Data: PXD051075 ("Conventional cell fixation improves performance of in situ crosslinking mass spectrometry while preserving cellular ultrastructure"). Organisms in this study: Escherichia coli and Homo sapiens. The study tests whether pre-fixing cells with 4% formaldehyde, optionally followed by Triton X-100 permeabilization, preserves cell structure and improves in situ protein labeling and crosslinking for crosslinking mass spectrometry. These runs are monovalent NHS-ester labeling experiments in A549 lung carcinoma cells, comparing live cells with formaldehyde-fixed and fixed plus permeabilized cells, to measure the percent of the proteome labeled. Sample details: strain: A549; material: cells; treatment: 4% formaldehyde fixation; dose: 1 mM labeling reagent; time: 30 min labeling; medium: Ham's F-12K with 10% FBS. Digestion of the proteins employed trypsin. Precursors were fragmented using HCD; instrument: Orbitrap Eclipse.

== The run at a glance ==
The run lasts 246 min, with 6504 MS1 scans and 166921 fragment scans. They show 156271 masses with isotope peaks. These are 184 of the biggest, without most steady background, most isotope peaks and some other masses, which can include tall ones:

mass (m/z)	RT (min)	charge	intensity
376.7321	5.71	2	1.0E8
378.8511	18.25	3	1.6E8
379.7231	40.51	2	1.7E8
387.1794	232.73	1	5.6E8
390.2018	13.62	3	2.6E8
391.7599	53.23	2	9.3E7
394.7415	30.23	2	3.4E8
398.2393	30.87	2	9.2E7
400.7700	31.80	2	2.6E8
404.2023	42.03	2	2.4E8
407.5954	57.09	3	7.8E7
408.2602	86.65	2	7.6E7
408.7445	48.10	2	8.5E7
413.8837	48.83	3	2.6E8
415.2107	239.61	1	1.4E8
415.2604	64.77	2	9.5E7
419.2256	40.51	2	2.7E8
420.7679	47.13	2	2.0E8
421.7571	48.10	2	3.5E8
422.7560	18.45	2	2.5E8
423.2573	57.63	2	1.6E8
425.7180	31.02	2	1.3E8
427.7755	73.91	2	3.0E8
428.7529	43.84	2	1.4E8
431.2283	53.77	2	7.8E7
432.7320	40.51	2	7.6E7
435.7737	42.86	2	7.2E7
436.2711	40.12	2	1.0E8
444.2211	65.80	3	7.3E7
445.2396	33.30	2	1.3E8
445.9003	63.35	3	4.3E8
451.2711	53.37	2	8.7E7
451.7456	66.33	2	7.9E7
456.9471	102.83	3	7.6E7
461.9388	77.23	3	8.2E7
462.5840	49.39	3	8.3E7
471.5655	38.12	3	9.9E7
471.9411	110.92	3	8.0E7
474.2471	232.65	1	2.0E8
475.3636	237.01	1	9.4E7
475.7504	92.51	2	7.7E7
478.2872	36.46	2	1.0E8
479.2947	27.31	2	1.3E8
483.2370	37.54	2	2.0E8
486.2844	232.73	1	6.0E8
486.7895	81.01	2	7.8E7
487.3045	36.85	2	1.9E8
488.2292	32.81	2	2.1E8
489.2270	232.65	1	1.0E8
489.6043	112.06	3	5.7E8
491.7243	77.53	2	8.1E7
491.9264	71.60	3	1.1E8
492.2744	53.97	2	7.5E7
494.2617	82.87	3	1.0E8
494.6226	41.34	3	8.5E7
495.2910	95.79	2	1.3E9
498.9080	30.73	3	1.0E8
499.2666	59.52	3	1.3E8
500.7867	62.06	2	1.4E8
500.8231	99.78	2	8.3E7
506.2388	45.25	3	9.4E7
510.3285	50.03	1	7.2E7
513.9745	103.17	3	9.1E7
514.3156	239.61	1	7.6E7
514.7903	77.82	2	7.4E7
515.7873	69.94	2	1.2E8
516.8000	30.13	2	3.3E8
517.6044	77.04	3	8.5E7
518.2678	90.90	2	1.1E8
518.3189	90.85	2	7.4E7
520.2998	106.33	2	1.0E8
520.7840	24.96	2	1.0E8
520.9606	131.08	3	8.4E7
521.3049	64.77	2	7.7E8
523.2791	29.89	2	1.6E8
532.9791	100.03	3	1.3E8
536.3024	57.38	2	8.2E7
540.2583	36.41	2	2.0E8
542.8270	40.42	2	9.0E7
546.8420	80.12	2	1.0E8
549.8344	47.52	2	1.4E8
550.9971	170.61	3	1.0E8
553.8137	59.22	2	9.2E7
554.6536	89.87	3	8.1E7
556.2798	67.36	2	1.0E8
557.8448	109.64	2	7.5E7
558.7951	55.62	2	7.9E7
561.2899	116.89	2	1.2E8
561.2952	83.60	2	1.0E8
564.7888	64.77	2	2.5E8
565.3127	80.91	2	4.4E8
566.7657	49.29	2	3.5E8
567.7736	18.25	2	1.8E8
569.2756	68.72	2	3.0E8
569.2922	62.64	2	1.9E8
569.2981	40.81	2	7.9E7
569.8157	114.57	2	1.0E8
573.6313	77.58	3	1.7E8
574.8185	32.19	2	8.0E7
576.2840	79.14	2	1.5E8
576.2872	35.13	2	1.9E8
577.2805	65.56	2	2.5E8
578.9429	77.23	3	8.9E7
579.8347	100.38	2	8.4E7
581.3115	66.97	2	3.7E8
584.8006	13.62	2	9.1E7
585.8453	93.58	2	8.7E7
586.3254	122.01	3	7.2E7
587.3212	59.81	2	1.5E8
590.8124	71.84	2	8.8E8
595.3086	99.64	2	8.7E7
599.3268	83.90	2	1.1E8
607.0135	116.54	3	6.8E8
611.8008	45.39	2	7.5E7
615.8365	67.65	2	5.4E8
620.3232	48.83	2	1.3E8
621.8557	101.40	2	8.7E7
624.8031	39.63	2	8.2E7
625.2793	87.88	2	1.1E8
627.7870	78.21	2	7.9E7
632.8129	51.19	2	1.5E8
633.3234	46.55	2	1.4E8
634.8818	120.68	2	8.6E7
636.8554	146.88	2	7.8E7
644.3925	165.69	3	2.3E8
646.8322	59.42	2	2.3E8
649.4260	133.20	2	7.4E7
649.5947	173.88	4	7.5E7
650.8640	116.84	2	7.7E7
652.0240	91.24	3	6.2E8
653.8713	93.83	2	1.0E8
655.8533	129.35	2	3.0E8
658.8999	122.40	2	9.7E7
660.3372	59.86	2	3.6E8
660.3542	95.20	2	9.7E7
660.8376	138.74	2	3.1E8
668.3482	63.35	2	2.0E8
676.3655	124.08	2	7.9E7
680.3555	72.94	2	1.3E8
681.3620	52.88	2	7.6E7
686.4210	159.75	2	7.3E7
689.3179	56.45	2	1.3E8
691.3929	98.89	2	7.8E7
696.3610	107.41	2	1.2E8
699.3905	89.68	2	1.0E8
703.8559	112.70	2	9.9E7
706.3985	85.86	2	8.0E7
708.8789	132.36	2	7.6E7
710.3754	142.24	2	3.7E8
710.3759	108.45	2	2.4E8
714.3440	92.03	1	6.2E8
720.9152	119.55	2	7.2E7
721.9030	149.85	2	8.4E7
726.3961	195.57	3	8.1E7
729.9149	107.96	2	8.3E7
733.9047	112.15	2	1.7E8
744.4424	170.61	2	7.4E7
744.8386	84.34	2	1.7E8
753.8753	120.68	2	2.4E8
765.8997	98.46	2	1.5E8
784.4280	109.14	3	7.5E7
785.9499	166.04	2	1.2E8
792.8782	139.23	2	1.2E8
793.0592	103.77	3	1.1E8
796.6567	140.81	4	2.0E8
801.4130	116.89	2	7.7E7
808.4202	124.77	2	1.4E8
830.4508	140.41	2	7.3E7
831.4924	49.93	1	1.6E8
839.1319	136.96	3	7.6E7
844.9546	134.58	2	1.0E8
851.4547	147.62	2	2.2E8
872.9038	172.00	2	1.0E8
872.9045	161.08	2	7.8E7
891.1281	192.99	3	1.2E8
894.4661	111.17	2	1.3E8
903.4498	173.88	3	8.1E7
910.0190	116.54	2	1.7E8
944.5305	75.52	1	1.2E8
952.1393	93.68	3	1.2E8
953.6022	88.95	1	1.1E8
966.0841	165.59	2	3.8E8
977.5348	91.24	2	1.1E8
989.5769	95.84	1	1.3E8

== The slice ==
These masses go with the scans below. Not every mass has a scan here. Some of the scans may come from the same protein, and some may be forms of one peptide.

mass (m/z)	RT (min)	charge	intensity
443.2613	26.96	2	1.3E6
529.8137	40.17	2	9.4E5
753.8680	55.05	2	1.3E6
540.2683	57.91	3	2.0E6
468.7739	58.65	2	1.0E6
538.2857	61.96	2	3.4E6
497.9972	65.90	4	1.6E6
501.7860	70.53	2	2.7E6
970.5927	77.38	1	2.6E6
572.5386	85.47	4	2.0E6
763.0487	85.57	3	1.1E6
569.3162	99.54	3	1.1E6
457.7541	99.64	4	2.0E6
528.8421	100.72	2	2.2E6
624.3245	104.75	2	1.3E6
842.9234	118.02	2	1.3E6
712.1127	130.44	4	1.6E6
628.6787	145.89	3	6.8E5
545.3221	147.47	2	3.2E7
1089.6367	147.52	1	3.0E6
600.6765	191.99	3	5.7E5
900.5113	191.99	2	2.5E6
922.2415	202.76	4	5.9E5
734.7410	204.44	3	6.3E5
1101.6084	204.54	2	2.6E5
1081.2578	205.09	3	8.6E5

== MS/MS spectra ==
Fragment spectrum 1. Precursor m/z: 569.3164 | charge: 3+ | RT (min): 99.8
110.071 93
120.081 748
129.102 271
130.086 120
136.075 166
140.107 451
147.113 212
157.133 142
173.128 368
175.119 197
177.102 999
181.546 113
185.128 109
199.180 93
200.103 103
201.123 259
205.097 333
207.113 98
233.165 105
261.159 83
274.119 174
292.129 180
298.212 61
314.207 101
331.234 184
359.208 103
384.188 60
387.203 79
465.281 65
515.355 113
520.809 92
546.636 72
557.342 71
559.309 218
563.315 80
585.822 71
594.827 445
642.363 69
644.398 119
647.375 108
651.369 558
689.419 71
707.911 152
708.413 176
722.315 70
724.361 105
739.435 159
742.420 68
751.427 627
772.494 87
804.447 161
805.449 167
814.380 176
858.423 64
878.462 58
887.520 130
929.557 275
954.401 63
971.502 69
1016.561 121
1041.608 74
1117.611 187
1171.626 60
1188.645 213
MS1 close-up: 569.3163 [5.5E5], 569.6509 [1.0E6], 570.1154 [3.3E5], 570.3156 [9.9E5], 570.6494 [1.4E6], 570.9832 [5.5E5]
Matched peaks:
ion	m/z
y1	147.113
y2	331.234
y4	515.355
y5	644.398
y6	772.494
y7	887.520
y8	1016.561
y9	1117.611
y9(2+)	559.309
y10	1188.645
y10(2+)	594.827
y11(2+)	651.369
y12(2+)	707.911
y13(2+)	751.427
b2	205.097
b3	292.129
y1-H2O	129.102
y1-NH3	130.086
y2-NH3	314.207
y10-NH3	1171.626
y10-H2O(2+)	585.822
y11-H2O(2+)	642.363
y13-H2O(2+)	742.420
b3-H2O	274.119
b4-H2O	387.203
a2	177.102
parent-H2O(3+)	563.315
int LA-CO	157.133
int SL-CO	173.128
int LA	185.128
int SL	201.123
int LK[Propionyl]	298.212
imm F	120.081
y12(2+) isotope	708.413
Sequences that fit: {"GFSLLATEDKEALK[Propionyl]K": "fairly confident"}
Source protein: Poly [ADP-ribose] polymerase 1 (PARP1, P09874)

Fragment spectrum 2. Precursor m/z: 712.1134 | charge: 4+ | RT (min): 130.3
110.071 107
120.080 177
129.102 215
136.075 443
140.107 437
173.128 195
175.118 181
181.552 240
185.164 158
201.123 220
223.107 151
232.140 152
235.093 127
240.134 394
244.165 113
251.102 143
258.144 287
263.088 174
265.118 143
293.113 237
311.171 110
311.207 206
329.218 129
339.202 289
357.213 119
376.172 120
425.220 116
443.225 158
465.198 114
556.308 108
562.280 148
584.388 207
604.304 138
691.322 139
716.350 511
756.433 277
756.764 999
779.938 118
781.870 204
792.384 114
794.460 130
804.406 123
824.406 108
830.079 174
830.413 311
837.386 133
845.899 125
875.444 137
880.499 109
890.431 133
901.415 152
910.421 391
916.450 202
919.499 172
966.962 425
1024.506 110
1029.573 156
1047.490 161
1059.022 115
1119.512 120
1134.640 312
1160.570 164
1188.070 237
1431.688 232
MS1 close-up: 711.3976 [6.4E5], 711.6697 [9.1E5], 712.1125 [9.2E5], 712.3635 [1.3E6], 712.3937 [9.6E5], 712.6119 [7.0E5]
Matched peaks:
ion	m/z
y3	425.220
y4	562.280
y5	691.322
y6	804.406
y7	875.444
y9	1119.512
y12	1431.688
y12(2+)	716.350
y13(2+)	781.870
y14(2+)	845.899
y15(2+)	910.421
y16(2+)	966.962
y17(2+)	1059.022
y20(2+)	1188.070
y20(3+)	792.384
y21(3+)	830.079
b3	258.144
b4	357.213
y14-NH3(2+)	837.386
y15-H2O(2+)	901.415
b3-H2O	240.134
b4-H2O	339.202
a2	129.102
a4	329.218
int GSNK[Propionyl]	443.225
imm H	110.071
imm F	120.080
y21(3+) isotope	830.413
Sequences that fit: {"VGTVIGSNK[Propionyl]LEQMPSKEDAIEHFMK via the M+1 peak": "fairly confident"}
Source protein: Poly [ADP-ribose] polymerase 1 (PARP1, P09874)

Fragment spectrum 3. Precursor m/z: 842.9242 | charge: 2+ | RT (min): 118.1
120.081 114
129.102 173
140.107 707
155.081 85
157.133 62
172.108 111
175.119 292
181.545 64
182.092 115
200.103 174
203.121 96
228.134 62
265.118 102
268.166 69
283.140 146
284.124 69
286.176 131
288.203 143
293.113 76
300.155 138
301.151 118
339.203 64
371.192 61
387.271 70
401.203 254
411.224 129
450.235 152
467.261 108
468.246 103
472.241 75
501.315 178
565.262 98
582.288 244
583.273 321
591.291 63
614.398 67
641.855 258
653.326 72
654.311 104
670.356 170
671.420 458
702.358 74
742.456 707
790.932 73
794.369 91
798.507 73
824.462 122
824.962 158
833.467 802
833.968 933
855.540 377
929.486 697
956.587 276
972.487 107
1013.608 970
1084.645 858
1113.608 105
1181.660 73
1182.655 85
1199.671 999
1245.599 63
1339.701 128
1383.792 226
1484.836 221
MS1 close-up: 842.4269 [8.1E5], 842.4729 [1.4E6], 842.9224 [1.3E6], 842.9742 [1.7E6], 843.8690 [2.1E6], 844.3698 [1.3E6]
Matched peaks:
ion	m/z
y1	175.119
y5	591.291
y8	929.486
y9	1113.608
y11	1339.701
y11(2+)	670.356
a2	203.121
Sequences that fit: {"MVDPEK[Propionyl]PQLGMIDR": "tentative"}
Source protein: Poly [ADP-ribose] polymerase 1 (PARP1, P09874), if the peptide is right

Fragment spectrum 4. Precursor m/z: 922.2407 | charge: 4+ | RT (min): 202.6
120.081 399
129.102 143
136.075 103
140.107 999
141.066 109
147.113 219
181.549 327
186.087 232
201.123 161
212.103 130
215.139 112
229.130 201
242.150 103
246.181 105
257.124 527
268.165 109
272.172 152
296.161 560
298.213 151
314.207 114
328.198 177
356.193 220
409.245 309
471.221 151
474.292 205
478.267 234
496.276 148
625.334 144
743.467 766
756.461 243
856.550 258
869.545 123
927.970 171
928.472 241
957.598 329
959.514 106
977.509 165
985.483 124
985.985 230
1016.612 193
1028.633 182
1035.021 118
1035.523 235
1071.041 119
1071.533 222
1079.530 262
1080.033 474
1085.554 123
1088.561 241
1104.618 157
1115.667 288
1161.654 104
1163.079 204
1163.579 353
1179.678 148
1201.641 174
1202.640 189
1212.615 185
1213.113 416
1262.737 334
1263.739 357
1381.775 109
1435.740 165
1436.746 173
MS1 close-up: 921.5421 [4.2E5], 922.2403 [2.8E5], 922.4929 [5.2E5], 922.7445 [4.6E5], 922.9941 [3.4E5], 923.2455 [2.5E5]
Matched peaks: none made
Sequences that fit: no peptide assigned

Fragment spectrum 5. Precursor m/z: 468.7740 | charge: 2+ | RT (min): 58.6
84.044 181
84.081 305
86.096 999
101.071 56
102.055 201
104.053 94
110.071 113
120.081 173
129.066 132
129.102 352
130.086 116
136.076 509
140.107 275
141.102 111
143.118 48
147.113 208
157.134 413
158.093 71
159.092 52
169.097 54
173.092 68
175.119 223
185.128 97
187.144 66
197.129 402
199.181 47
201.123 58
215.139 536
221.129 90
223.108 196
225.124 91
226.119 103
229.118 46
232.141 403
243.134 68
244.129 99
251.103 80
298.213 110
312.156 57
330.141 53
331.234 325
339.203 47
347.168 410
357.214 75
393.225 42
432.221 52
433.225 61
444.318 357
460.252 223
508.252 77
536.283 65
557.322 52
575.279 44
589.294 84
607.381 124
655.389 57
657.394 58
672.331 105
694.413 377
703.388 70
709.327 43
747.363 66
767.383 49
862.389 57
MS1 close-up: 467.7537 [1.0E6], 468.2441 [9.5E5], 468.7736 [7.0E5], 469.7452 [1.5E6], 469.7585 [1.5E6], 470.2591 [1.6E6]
Matched peaks:
ion	m/z
y1	147.113
y2	331.234
y3	444.318
y4	607.381
y5	694.413
b2	243.134
y1-H2O	129.102
y1-NH3	130.086
b2-H2O	225.124
b3-H2O	312.156
a1	102.055
a2	215.139
int IS	201.123
int SY-CO	223.108
int SY	251.103
int LK[Propionyl]	298.213
imm E-H2O	84.044
imm K-NH3	84.081
imm L/I	86.096
imm Y	136.076
Sequences that fit: {"EISYLK[Propionyl]K": "fairly confident"}
Source protein: Poly [ADP-ribose] polymerase 1 (PARP1, P09874)

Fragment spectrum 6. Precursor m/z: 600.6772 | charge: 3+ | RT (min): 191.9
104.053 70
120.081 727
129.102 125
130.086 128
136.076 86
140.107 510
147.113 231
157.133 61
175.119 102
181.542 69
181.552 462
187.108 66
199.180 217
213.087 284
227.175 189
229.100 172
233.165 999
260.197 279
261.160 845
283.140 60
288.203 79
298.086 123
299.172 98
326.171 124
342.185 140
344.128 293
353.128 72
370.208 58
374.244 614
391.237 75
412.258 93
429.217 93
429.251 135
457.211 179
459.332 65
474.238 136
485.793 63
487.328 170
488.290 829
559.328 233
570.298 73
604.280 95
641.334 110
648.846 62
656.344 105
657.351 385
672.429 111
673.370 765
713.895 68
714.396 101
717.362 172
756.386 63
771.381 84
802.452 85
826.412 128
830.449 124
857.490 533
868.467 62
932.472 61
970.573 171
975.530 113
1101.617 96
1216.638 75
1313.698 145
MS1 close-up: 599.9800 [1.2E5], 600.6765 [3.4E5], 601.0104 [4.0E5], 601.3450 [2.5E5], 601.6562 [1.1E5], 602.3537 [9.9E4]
Matched peaks:
ion	m/z
y1	147.113
y2	260.197
y3	391.237
y4	488.290
y5	559.328
y6	673.370
y7	857.490
y7(2+)	429.251
y8	970.573
y8(2+)	485.793
y9	1101.617
y10	1216.638
y11	1313.698
y11(2+)	657.351
y12(2+)	713.895
b2	261.160
b3	374.244
b4	487.328
b7	830.449
y1-H2O	129.102
y1-NH3	130.086
y6-NH3	656.344
a2	233.165
a4	459.332
a7	802.452
int LI-CO	199.180
int PD	213.087
int LI	227.175
int PM	229.100
int NAP	283.140
int K[Propionyl]N	299.172
int LPD	326.171
int PML	342.185
int PDM	344.128
int K[Propionyl]NA	370.208
int LK[Propionyl]N	412.258
int LPDM	457.211
int PDMLK[Propionyl]	641.334
imm M	104.053
imm F	120.081
y12(2+) isotope	714.396
Sequences that fit: {"FLILPDMLK[Propionyl]NAPMLK": "fairly confident"}
Source protein: Small nuclear ribonucleoprotein Sm D3 (SNRPD3, P62318)

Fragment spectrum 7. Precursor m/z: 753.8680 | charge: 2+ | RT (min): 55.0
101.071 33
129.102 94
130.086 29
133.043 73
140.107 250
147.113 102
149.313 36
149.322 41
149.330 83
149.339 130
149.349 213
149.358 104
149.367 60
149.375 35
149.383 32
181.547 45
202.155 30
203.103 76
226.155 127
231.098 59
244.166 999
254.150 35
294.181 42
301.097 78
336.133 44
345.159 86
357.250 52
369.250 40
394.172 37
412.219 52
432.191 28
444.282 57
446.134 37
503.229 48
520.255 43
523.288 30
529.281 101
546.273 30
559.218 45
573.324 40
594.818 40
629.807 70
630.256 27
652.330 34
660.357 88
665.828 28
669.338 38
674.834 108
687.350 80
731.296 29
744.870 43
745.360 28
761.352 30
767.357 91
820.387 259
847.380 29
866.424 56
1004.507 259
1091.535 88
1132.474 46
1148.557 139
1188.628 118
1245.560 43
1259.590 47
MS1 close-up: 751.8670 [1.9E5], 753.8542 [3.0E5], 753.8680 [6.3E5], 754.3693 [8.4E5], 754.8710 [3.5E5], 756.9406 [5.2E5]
Matched peaks:
ion	m/z
y1	147.113
y2	244.166
y3	357.250
y4	444.282
y5	573.324
y6	660.357
y7	820.387
y8	1004.507
y9	1188.628
y9(2+)	594.818
y10(2+)	674.834
b4	503.229
b5	687.350
b6	847.380
y1-H2O	129.102
y1-NH3	130.086
y2-H2O	226.155
y10-H2O(2+)	665.828
b3-H2O	301.097
b5-H2O	669.338
b9-H2O	1132.474
b10-H2O	1245.560
parent-H2O(2+)	744.870
parent-NH3(2+)	745.360
int C[Carbamidomethyl]K[Propionyl]	345.159
int K[Propionyl]K[Propionyl]	369.250
int SC[Carbamidomethyl]K[Propionyl]	432.191
int C[Carbamidomethyl]K[Propionyl]K[Propionyl]	529.281
imm C(cam)	133.043
Sequences that fit: {"ASC[Carbamidomethyl]K[Propionyl]K[Propionyl]C[Carbamidomethyl]SESIPK": "fairly confident"}
Source protein: Poly [ADP-ribose] polymerase 1 (PARP1, P09874)

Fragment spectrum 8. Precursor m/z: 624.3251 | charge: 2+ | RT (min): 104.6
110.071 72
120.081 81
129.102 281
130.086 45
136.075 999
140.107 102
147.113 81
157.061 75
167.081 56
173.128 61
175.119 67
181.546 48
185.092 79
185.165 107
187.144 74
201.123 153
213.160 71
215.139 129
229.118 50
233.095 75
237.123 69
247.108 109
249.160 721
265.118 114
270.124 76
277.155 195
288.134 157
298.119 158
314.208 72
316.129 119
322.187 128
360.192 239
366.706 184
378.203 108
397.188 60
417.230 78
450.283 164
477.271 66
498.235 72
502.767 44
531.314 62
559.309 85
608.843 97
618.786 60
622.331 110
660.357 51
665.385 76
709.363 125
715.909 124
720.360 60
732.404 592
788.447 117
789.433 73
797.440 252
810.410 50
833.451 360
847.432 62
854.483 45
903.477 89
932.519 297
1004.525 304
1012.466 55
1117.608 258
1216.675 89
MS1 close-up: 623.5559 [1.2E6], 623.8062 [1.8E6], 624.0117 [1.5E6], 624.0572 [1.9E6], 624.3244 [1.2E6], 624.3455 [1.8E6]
Matched peaks:
ion	m/z
y1	175.119
y2	322.187
y5	732.404
y5(2+)	366.706
y6	833.451
y6(2+)	417.230
y7	932.519
b2	316.129
b2-H2O	298.119
b3-H2O	397.188
b4-H2O	498.235
a2	288.134
imm F	120.081
Sequences that fit: {"EWVTPK[Propionyl]EFR": "fairly confident"}
Source protein: Poly [ADP-ribose] polymerase 1 (PARP1, P09874)

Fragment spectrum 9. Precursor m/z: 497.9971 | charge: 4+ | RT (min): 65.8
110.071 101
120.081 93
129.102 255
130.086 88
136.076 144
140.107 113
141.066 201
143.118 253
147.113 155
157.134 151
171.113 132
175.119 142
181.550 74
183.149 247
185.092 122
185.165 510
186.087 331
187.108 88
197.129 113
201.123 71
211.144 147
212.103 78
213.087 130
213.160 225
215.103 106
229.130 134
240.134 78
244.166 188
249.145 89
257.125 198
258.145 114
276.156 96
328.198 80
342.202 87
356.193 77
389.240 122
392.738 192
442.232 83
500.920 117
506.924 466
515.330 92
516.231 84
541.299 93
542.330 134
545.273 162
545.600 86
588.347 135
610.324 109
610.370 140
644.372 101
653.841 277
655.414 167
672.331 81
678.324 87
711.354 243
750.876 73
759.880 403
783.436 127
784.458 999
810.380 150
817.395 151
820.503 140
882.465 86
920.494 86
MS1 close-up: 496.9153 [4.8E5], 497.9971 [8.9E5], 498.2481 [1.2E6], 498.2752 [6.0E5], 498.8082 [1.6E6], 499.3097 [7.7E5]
Matched peaks:
ion	m/z
y1	147.113
y2	276.156
y3	389.240
y7	783.436
y8	920.494
y11(2+)	610.324
y12(2+)	653.841
y13(2+)	711.354
y14(2+)	759.880
y14(3+)	506.924
y15(2+)	817.395
b3	186.087
b4	257.125
b5	356.193
y1-H2O	129.102
y1-NH3	130.086
y2-H2O	258.145
y14-H2O(2+)	750.876
a4	229.130
a5	328.198
imm H	110.071
Sequences that fit: {"GGAAVDPDSGLEHSAHVLEK": "confident"}
Source protein: Poly [ADP-ribose] polymerase 1 (PARP1, P09874)
Likely co-fragmented peptide: LVEIAQVPK, charge 2, m/z 498.81; its peaks: b2 213.160, y2 244.166, b3 342.202, y5 542.330, y6 655.414, y7 784.458

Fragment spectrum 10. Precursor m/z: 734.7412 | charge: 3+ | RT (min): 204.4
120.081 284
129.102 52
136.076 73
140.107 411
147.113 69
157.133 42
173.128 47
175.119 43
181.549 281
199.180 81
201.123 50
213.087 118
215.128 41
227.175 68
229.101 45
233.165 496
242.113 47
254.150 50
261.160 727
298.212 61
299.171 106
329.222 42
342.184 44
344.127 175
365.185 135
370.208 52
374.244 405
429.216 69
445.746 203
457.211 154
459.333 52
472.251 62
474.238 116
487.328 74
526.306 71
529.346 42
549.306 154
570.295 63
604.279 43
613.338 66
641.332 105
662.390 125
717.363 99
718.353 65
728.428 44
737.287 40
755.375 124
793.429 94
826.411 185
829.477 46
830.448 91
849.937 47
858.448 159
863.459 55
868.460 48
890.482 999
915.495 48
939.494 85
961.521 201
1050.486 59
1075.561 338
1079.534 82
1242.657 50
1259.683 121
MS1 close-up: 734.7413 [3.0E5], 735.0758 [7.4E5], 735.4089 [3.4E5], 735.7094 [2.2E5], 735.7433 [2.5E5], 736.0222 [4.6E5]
Against scan 6, this peptide measures about 402.19 Da heavier. Shared peaks include scan 6's b2, b3, b4, b7 and y1. Shifted by that mass: that scan's y2 to 662.390 (y5 here), y3 to 793.429 (y6 here), y4 to 890.482 (y7 here), y5 to 961.521 (y8 here), y6 to 1075.561 (y9 here).
Matched peaks:
ion	m/z
y1	147.113
y3	365.185
y4	549.306
y5	662.390
y6	793.429
y7	890.482
y7(2+)	445.746
y8	961.521
y9	1075.561
y10	1259.683
y14(2+)	858.448
b2	261.160
b3	374.244
b4	487.328
b7	830.448
y1-H2O	129.102
y10-NH3	1242.657
y14-NH3(2+)	849.937
a2	233.165
a4	459.333
int LI-CO	199.180
int PD	213.087
int LI	227.175
int PM	229.101
int LK[Propionyl]	298.212
int K[Propionyl]N	299.171
int PML	342.184
int PDM	344.127
int K[Propionyl]NA	370.208
int LPDM	457.211
int PMLK[Propionyl]	526.306
int PMLK[Propionyl]S	613.338
int PDMLK[Propionyl]	641.332
int PDMLK[Propionyl]N	755.375
imm F	120.081
Sequences that fit: {"FLILPDMLK[Propionyl]NAPMLK[Propionyl]SMK": "fairly confident"}
Source protein: Small nuclear ribonucleoprotein Sm D3 (SNRPD3, P62318)

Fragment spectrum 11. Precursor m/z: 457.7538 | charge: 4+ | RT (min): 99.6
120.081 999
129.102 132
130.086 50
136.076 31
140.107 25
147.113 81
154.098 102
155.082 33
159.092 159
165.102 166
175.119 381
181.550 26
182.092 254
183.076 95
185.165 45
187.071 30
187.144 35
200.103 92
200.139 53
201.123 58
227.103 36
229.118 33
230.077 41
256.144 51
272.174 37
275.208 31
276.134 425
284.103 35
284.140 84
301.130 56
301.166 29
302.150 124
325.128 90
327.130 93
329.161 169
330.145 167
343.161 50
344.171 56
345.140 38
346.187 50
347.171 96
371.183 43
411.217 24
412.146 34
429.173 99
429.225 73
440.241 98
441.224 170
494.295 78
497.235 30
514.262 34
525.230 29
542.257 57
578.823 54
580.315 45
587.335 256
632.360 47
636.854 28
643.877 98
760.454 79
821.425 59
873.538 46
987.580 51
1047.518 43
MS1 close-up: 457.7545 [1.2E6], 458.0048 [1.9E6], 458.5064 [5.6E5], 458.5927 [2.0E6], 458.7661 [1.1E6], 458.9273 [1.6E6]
Matched peaks:
ion	m/z
y1	147.113
y2	275.208
y5	632.360
y6	760.454
y7	873.538
y8	987.580
y8(2+)	494.295
y9(2+)	587.335
y10(2+)	643.877
b2	200.103
b4	429.173
b5	542.257
y1-H2O	129.102
y1-NH3	130.086
y9-NH3(2+)	578.823
b2-H2O	182.092
b2-NH3	183.076
b4-NH3	412.146
b5-NH3	525.230
a5	514.262
int NDL	343.161
imm W	159.092
Sequences that fit: {"AQNDLIWNIKDELKK": "confident"}
Source protein: Poly [ADP-ribose] polymerase 1 (PARP1, P09874)

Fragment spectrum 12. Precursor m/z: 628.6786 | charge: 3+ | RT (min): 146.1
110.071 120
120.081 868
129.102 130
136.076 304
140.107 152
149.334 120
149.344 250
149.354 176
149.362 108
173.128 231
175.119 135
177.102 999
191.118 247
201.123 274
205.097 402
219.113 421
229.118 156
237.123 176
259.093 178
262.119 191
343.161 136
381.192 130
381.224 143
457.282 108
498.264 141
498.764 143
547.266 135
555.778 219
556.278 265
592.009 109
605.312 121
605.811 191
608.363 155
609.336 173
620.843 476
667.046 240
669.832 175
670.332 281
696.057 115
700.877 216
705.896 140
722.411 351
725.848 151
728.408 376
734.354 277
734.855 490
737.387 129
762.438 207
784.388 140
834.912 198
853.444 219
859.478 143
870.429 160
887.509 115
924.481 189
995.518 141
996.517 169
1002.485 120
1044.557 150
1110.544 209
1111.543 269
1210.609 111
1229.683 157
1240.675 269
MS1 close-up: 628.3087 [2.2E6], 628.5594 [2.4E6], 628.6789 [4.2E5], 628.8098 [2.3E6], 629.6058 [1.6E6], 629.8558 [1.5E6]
Matched peaks:
ion	m/z
y9	1229.683
y1-H2O	129.102
Sequences that fit: {"AQNDLIWNIKDELK[Propionyl]K": "doubtful", "AQNDLIWNIKDELKK[Propionyl]": "doubtful"}
Positional isomers that this scan does not fully resolve.
Source protein: Poly [ADP-ribose] polymerase 1 (PARP1, P09874), if the peptide is right

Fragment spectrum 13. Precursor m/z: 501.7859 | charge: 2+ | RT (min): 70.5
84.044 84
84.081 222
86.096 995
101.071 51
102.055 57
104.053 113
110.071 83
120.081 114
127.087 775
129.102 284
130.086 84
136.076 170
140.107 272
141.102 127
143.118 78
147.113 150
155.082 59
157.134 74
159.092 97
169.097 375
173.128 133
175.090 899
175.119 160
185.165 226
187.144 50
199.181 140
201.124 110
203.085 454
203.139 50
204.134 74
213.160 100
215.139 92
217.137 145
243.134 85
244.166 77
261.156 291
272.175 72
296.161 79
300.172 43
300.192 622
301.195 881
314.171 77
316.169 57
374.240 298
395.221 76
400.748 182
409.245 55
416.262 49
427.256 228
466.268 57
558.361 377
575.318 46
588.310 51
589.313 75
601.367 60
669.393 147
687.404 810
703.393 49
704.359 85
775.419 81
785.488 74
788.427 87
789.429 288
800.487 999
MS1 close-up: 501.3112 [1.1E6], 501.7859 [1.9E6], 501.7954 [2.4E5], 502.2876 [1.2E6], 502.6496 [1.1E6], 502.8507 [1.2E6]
Matched peaks:
ion	m/z
y1	147.113
y2	204.134
y3	261.156
y4	374.240
y5	558.361
y6	687.404
y7	800.487
y7(2+)	400.748
y8(2+)	466.268
b2	203.085
b3	316.169
y1-H2O	129.102
y1-NH3	130.086
y6-H2O	669.393
a2	175.090
int IE-CO	215.139
int IE	243.134
int EK[Propionyl]-H2O	296.161
int EK[Propionyl]	314.171
int IEK[Propionyl]-H2O	409.245
int IEK[Propionyl]	427.256
imm E-H2O	84.044
imm K-NH3	84.081
imm L/I	86.096
imm E	102.055
imm M	104.053
Sequences that fit: {"AMIEK[Propionyl]LGGK": "fairly confident"}
Source protein: Poly [ADP-ribose] polymerase 1 (PARP1, P09874)

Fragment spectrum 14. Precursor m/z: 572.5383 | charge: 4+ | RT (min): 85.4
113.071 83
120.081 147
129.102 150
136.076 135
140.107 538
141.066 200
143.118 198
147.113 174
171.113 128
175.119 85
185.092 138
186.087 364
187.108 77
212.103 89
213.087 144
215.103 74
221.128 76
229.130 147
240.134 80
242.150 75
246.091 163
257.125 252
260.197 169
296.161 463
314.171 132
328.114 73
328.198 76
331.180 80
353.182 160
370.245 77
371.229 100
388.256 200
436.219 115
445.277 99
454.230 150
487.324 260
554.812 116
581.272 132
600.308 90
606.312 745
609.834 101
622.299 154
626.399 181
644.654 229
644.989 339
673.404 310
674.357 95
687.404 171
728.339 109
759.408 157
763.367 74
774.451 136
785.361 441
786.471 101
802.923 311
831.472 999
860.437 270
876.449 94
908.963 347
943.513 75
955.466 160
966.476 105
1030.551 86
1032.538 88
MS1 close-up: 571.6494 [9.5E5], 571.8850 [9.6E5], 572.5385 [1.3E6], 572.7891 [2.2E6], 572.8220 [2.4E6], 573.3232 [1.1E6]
Against scan 9, the neutral mass is about 298.16 Da heavier. The peaks in common include scan 9's b3, b4 and y1. Shifted by that mass, divided by the ion's charge: that scan's y3 to 687.404 (y6 here), y11(2+) to 759.408 (y14(2+) here), y12(2+) to 802.923 (y15(2+) here), y13(2+) to 860.437 (y16(2+) here), y14(2+) to 908.963 (y17(2+) here).
Matched peaks:
ion	m/z
y1	147.113
y4	445.277
y6	687.404
y7	786.471
y11(2+)	609.834
y12(2+)	674.357
y14(2+)	759.408
y15(2+)	802.923
y16(2+)	860.437
y17(2+)	908.963
y17(3+)	606.312
y18(2+)	966.476
y18(3+)	644.654
b3	186.087
b4	257.125
y1-H2O	129.102
y2-NH3	187.108
a4	229.130
int AAV	242.150
int DPD	328.114
y18(3+) isotope	644.989
Sequences that fit: {"GGAAVDPDSGLEHSAHVLEK[Propionyl]GGK": "leaning"}
Source protein: Poly [ADP-ribose] polymerase 1 (PARP1, P09874), if the peptide is right

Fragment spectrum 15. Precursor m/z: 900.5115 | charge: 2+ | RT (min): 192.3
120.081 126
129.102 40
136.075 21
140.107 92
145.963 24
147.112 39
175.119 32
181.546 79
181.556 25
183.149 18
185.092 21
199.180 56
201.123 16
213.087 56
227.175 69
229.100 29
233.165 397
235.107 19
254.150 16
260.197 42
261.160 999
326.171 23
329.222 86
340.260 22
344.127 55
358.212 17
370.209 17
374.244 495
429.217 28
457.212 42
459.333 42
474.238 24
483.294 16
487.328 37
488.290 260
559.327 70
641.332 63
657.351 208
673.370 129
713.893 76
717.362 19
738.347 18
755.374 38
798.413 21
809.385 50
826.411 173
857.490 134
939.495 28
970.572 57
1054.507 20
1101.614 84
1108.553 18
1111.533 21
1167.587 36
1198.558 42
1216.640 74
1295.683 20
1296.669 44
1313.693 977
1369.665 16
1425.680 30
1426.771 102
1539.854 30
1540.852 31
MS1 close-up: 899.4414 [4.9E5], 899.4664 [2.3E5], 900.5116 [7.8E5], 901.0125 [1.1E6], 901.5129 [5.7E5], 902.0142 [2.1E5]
Same neutral mass as scan 6, in a different charge state and at about the same time. Shared peaks include that scan's y6, y7, y8, y9, y10, y11, y11(2+) and y12(2+).
Matched peaks:
ion	m/z
y1	147.112
y2	260.197
y4	488.290
y5	559.327
y6	673.370
y7	857.490
y8	970.572
y9	1101.614
y10	1216.640
y11	1313.693
y11(2+)	657.351
y12	1426.771
y12(2+)	713.893
y13	1539.854
b2	261.160
b3	374.244
b4	487.328
y1-H2O	129.102
y11-NH3	1296.669
a2	233.165
a4	459.333
int PD-CO	185.092
int LI-CO	199.180
int PD	213.087
int LI	227.175
int PM	229.100
int LPD	326.171
int LIL	340.260
int PDM	344.127
int K[Propionyl]NA	370.209
int LPDM	457.212
int LK[Propionyl]NA	483.294
int PDMLK[Propionyl]	641.332
int PDMLK[Propionyl]N	755.374
imm F	120.081
y13 isotope	1540.852
Sequences that fit: {"FLILPDMLK[Propionyl]NAPMLK": "fairly confident"}
Source protein: Small nuclear ribonucleoprotein Sm D3 (SNRPD3, P62318)

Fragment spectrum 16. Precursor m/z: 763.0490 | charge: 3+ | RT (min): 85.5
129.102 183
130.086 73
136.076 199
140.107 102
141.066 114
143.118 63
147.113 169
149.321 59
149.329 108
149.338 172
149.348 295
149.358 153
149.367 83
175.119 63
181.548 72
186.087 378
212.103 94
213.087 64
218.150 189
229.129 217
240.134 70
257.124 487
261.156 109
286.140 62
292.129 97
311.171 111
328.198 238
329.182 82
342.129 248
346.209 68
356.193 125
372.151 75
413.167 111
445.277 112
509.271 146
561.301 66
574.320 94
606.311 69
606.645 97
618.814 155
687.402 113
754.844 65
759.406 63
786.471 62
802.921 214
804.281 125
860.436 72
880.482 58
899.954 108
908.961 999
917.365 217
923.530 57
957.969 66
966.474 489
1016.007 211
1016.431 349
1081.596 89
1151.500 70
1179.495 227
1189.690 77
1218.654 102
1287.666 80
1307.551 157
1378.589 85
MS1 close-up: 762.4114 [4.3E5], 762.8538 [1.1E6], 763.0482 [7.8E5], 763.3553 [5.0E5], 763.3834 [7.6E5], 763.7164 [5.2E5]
Compared with scan 9, the neutral mass is about 298.17 Da heavier. The peaks in common include scan 9's b3, b4, b5 and y1. Moved by the same mass, divided by the ion's charge: scan 9's y2 to 574.320 (y5 here), y3 to 687.402 (y6 here), y7 to 1081.596 (y10 here), y8 to 1218.654 (y11 here), y11(2+) to 759.406 (y14(2+) here).
Matched peaks:
ion	m/z
y1	147.113
y3	261.156
y4	445.277
y5	574.320
y6	687.402
y7	786.471
y8	923.530
y10	1081.596
y11	1218.654
y14(2+)	759.406
y15(2+)	802.921
y16(2+)	860.436
y17(2+)	908.961
y18(2+)	966.474
y19(2+)	1016.007
b3	186.087
b4	257.124
b5	356.193
y1-H2O	129.102
y1-NH3	130.086
y17-H2O(2+)	899.954
y18-NH3(2+)	957.969
a4	229.129
a5	328.198
int DP	213.087
int AVD	286.140
Sequences that fit: {"GGAAVDPDSGLEHSAHVLEK[Propionyl]GGK": "fairly confident"}
Source protein: Poly [ADP-ribose] polymerase 1 (PARP1, P09874)

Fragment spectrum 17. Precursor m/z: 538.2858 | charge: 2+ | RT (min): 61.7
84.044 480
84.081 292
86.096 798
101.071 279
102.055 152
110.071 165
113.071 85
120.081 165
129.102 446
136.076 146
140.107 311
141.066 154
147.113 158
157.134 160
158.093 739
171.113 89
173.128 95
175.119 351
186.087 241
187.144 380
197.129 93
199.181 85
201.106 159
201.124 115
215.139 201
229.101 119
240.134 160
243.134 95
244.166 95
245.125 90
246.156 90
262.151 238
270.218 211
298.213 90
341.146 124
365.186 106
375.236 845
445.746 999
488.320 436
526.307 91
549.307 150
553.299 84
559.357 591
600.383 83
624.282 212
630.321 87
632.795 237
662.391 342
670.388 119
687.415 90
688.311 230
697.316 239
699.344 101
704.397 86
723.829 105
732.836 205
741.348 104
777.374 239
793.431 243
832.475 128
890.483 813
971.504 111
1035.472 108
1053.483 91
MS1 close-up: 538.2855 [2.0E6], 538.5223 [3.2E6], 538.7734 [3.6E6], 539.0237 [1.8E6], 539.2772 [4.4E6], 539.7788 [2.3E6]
Against scan 10, this peptide measures about 1126.64 Da lighter. Recurring here: scan 10's y1, y3, y4, y5, y6, y7 and y7(2+).
Matched peaks:
ion	m/z
y1	147.113
y3	365.186
y4	549.307
y5	662.391
y6	793.431
y7	890.483
y7(2+)	445.746
b2	186.087
y1-H2O	129.102
a2	158.093
int PMLK[Propionyl]	526.307
imm K-NH3	84.081
imm L/I	86.096
Sequences that fit: {"NAPMLK[Propionyl]SMK": "fairly confident"}
Source protein: Small nuclear ribonucleoprotein Sm D3 (SNRPD3, P62318)

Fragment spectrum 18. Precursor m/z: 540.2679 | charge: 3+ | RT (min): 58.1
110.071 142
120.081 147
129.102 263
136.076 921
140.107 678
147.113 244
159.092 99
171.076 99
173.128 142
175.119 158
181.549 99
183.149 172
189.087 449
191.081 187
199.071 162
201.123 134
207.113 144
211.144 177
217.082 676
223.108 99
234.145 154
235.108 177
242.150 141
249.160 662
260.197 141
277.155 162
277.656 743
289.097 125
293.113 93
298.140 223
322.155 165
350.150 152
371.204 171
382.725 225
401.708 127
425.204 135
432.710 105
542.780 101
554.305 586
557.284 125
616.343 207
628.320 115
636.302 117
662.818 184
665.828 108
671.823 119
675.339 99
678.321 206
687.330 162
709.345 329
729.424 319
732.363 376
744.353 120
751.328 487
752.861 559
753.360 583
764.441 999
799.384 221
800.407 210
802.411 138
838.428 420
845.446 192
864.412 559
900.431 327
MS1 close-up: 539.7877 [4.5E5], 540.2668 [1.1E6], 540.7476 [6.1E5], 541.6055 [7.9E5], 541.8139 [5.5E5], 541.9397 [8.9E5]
Matched peaks:
ion	m/z
y1	147.113
y2	234.145
y3	371.204
y4	557.284
y5	628.320
y7	799.384
y8	900.431
y9(2+)	542.780
y11(2+)	671.823
y12(2+)	753.360
b2	277.155
y1-H2O	129.102
y11-H2O(2+)	662.818
y12-H2O(2+)	744.353
a2	249.160
imm H	110.071
imm Y	136.076
imm W	159.092
Sequences that fit: {"LYEEK[Propionyl]TGNAWHSK": "fairly confident"}
Source protein: Poly [ADP-ribose] polymerase 1 (PARP1, P09874)

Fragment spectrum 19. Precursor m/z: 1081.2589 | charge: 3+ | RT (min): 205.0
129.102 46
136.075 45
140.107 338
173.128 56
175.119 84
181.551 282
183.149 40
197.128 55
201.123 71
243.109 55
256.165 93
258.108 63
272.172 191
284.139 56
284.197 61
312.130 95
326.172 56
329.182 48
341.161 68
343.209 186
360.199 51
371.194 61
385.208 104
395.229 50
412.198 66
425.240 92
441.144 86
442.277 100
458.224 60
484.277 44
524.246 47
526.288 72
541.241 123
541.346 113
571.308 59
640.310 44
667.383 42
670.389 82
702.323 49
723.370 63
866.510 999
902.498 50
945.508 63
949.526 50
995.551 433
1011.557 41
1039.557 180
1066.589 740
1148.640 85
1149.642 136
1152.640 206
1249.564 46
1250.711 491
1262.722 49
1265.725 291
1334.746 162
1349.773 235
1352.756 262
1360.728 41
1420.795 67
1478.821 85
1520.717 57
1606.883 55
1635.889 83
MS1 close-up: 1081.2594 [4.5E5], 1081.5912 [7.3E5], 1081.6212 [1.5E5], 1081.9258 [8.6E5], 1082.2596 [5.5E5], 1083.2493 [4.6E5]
Matched peaks:
ion	m/z
y1	175.119
y2	272.172
y3	343.209
y4	442.277
y5	541.346
y6	670.389
y8	866.510
y9	995.551
y10	1066.589
y11	1250.711
y12	1349.773
y13	1478.821
y15	1606.883
y17(2+)	945.508
b2	201.123
b3	329.182
b4	458.224
b5	571.308
b8	902.498
b9	1039.557
b10	1152.640
b11	1265.725
b12	1352.756
b14	1635.889
b12-H2O	1334.746
a2	173.128
a9	1011.557
int PV	197.128
int K[Propionyl]A	256.165
int QE	258.108
int PW	284.139
int VK[Propionyl]	284.197
int EPV	326.172
int PWG	341.161
int LQE	371.194
int K[Propionyl]AE	385.208
int PWGA	412.198
int PVEV	425.240
int LQEL	484.277
int PWGAE	541.241
int PWGAEV	640.310
Sequences that fit: {"SLQELFLAHILSPWGAEVK[Propionyl]AEPVEVVAPR": "fairly confident"}
Source protein: Poly [ADP-ribose] polymerase 1 (PARP1, P09874)

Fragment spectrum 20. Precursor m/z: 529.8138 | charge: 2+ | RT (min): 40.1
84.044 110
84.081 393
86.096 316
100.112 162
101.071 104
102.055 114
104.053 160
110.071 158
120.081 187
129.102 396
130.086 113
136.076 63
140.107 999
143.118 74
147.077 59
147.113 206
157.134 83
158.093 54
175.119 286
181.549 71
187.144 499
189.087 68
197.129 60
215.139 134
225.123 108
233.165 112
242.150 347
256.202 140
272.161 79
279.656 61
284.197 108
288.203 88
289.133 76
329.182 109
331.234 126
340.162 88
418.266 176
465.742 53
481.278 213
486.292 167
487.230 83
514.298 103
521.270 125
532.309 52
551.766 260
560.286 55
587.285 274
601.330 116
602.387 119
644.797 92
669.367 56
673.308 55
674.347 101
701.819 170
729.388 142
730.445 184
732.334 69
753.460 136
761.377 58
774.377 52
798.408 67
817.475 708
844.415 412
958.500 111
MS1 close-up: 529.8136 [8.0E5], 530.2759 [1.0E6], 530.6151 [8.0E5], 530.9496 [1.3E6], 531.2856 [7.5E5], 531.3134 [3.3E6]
Matched peaks:
ion	m/z
y1	147.113
y2	331.234
y3	418.266
y5	602.387
y7	730.445
y8	817.475
b2	242.150
b3	329.182
y1-H2O	129.102
y1-NH3	130.086
b2-NH3	225.123
int ALS	272.161
imm K-NH3	84.081
imm L/I	86.096
Sequences that fit: {"GK[Propionyl]SGAALSK[Propionyl]K": "fairly confident"}
Source protein: Poly [ADP-ribose] polymerase 1 (PARP1, P09874)

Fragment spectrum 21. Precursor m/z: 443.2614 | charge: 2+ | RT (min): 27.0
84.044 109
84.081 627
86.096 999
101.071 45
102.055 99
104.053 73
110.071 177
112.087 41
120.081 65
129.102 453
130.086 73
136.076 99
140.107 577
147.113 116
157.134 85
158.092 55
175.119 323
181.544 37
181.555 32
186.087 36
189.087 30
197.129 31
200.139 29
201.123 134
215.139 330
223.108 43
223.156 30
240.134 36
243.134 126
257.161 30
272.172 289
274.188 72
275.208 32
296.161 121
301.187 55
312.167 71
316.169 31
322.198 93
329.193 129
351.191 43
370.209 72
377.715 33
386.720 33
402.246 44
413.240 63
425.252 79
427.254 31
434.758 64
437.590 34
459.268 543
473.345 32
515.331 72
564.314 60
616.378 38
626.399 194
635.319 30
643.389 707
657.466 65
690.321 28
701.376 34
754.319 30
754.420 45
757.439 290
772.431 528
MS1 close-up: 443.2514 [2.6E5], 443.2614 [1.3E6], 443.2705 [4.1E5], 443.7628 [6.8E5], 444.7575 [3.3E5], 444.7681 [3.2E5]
Matched peaks:
ion	m/z
y1	175.119
y2	274.188
y3	402.246
y4	459.268
y5	643.389
y5(2+)	322.198
y6	772.431
y6(2+)	386.720
b2	243.134
b3	427.254
y1-NH3	158.092
y2-NH3	257.161
y6-H2O	754.420
y6-H2O(2+)	377.715
a2	215.139
int GQ	186.087
int K[Propionyl]GQ	370.209
imm E-H2O	84.044
imm L/I	86.096
imm Q	101.071
imm E	102.055
imm R-NH3	112.087
Sequences that fit: {"IEK[Propionyl]GQVR": "fairly confident"}
Source protein: Poly [ADP-ribose] polymerase 1 (PARP1, P09874) (or a close relative)

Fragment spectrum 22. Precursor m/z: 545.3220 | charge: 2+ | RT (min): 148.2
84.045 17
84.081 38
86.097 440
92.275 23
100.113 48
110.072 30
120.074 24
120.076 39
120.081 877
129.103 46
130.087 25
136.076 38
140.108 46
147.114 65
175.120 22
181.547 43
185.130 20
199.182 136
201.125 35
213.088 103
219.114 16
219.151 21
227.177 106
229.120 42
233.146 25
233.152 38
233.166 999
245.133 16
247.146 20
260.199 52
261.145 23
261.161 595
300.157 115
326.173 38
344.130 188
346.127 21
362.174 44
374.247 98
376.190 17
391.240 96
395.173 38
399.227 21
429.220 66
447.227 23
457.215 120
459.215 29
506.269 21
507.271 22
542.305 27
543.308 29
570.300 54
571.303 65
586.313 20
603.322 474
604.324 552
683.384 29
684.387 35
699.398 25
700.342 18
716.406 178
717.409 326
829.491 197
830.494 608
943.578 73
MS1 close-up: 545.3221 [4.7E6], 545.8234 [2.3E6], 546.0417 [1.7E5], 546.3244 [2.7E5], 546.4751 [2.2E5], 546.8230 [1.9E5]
Relative to scan 15, the neutral mass is about 710.38 Da lighter. Recurring here: scan 15's b2, b3, y1 and y2. Shifted by that mass: that scan's y9 to 391.240 (y3 here), y10 to 506.269 (y4 here), y11 to 603.322 (y5 here), y12 to 716.406 (y6 here), y13 to 829.491 (y7 here).
Matched peaks:
ion	m/z
y1	147.114
y2	260.199
y3	391.240
y4	506.269
y5	603.322
y6	716.406
y7	829.491
b2	261.161
b3	374.247
y1-H2O	129.103
y1-NH3	130.087
a2	233.166
int LI-CO	199.182
int PD	213.088
int LI	227.177
int ML	245.133
int LPD	326.173
int PDM	344.130
int LPDM	457.215
imm K-NH3	84.081
imm L/I	86.097
imm F	120.081
Sequences that fit: {"FLILPDMLK": "confident"}
Source protein: Small nuclear ribonucleoprotein Sm D3 (SNRPD3, P62318)

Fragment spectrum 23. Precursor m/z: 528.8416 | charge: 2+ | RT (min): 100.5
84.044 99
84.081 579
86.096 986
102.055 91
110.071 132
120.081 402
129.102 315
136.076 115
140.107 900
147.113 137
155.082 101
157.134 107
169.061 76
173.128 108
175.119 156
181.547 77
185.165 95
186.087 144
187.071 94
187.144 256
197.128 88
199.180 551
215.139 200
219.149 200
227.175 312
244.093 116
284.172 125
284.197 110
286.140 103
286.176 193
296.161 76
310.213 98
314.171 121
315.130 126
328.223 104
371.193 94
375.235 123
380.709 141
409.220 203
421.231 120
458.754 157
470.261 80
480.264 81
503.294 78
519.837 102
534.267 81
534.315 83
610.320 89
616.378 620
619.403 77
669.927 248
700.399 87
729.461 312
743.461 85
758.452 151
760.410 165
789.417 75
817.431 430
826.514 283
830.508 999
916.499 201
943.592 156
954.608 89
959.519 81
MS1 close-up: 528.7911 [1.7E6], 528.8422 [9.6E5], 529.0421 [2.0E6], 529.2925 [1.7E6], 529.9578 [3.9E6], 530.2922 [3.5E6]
Matched peaks:
ion	m/z
y1	175.119
y3	375.235
y5	616.378
y6	729.461
y7	830.508
y8	943.592
b2	227.175
b3	328.223
b3-H2O	310.213
a2	199.180
parent-H2O(2+)	519.837
imm L/I	86.096
Sequences that fit: {"ILTLGK[Propionyl]LSR": "fairly confident"}
Source protein: Poly [ADP-ribose] polymerase 1 (PARP1, P09874)

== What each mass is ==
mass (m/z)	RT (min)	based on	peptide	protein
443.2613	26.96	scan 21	IEK[Propionyl]GQVR	PARP1 (or a close relative)
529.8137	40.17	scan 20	GK[Propionyl]SGAALSK[Propionyl]K	PARP1
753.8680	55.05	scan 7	ASC[Carbamidomethyl]K[Propionyl]K[Propionyl]C[Carbamidomethyl]SESIPK	PARP1
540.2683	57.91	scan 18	LYEEK[Propionyl]TGNAWHSK	PARP1
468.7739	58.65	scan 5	EISYLK[Propionyl]K	PARP1
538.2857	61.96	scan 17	NAPMLK[Propionyl]SMK	SNRPD3
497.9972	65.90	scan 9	GGAAVDPDSGLEHSAHVLEK	PARP1
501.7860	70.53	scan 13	AMIEK[Propionyl]LGGK	PARP1
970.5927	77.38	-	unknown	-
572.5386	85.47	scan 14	GGAAVDPDSGLEHSAHVLEK[Propionyl]GGK (uncertain)	PARP1, if the peptide is right
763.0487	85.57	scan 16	GGAAVDPDSGLEHSAHVLEK[Propionyl]GGK	PARP1
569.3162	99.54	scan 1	GFSLLATEDKEALK[Propionyl]K	PARP1
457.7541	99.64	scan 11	AQNDLIWNIKDELKK	PARP1
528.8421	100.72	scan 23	ILTLGK[Propionyl]LSR	PARP1
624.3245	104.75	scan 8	EWVTPK[Propionyl]EFR	PARP1
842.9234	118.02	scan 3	MVDPEK[Propionyl]PQLGMIDR (only a guess)	PARP1, if the peptide is right
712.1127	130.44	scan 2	VGTVIGSNK[Propionyl]LEQMPSKEDAIEHFMK via the M+1 peak	PARP1
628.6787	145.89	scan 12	AQNDLIWNIKDELK[Propionyl]K (only a guess)	PARP1, if the peptide is right
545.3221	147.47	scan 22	FLILPDMLK	SNRPD3
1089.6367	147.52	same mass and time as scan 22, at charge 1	FLILPDMLK	SNRPD3
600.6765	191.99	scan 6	FLILPDMLK[Propionyl]NAPMLK	SNRPD3
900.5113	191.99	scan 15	FLILPDMLK[Propionyl]NAPMLK	SNRPD3
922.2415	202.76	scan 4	unknown	-
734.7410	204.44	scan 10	FLILPDMLK[Propionyl]NAPMLK[Propionyl]SMK	SNRPD3
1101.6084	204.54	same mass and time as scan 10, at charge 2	FLILPDMLK[Propionyl]NAPMLK[Propionyl]SMK	SNRPD3
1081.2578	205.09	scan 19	SLQELFLAHILSPWGAEVK[Propionyl]AEPVEVVAPR	PARP1

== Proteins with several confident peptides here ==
- Scans 1, 2, 5, 7, 8, 9, 11, 13, 16, 18, 19, 20, 21 and 23: 14 peptides of Poly [ADP-ribose] polymerase 1 (PARP1, P09874). These scans cover residues 19-30, 132-138, 183-197, 240-254, 332-347, 395-403, 410-418, 468-506, 529-551 and 592-629 of its 1014 residues. 1 of the peptides could also come from a close relative. Scans 3, 12 and 14 may belong here too.
- Scans 6, 10, 15, 17 and 22: 4 peptides of Small nuclear ribonucleoprotein Sm D3 (SNRPD3, P62318). These scans cover residues 70-87 of its 126 residues.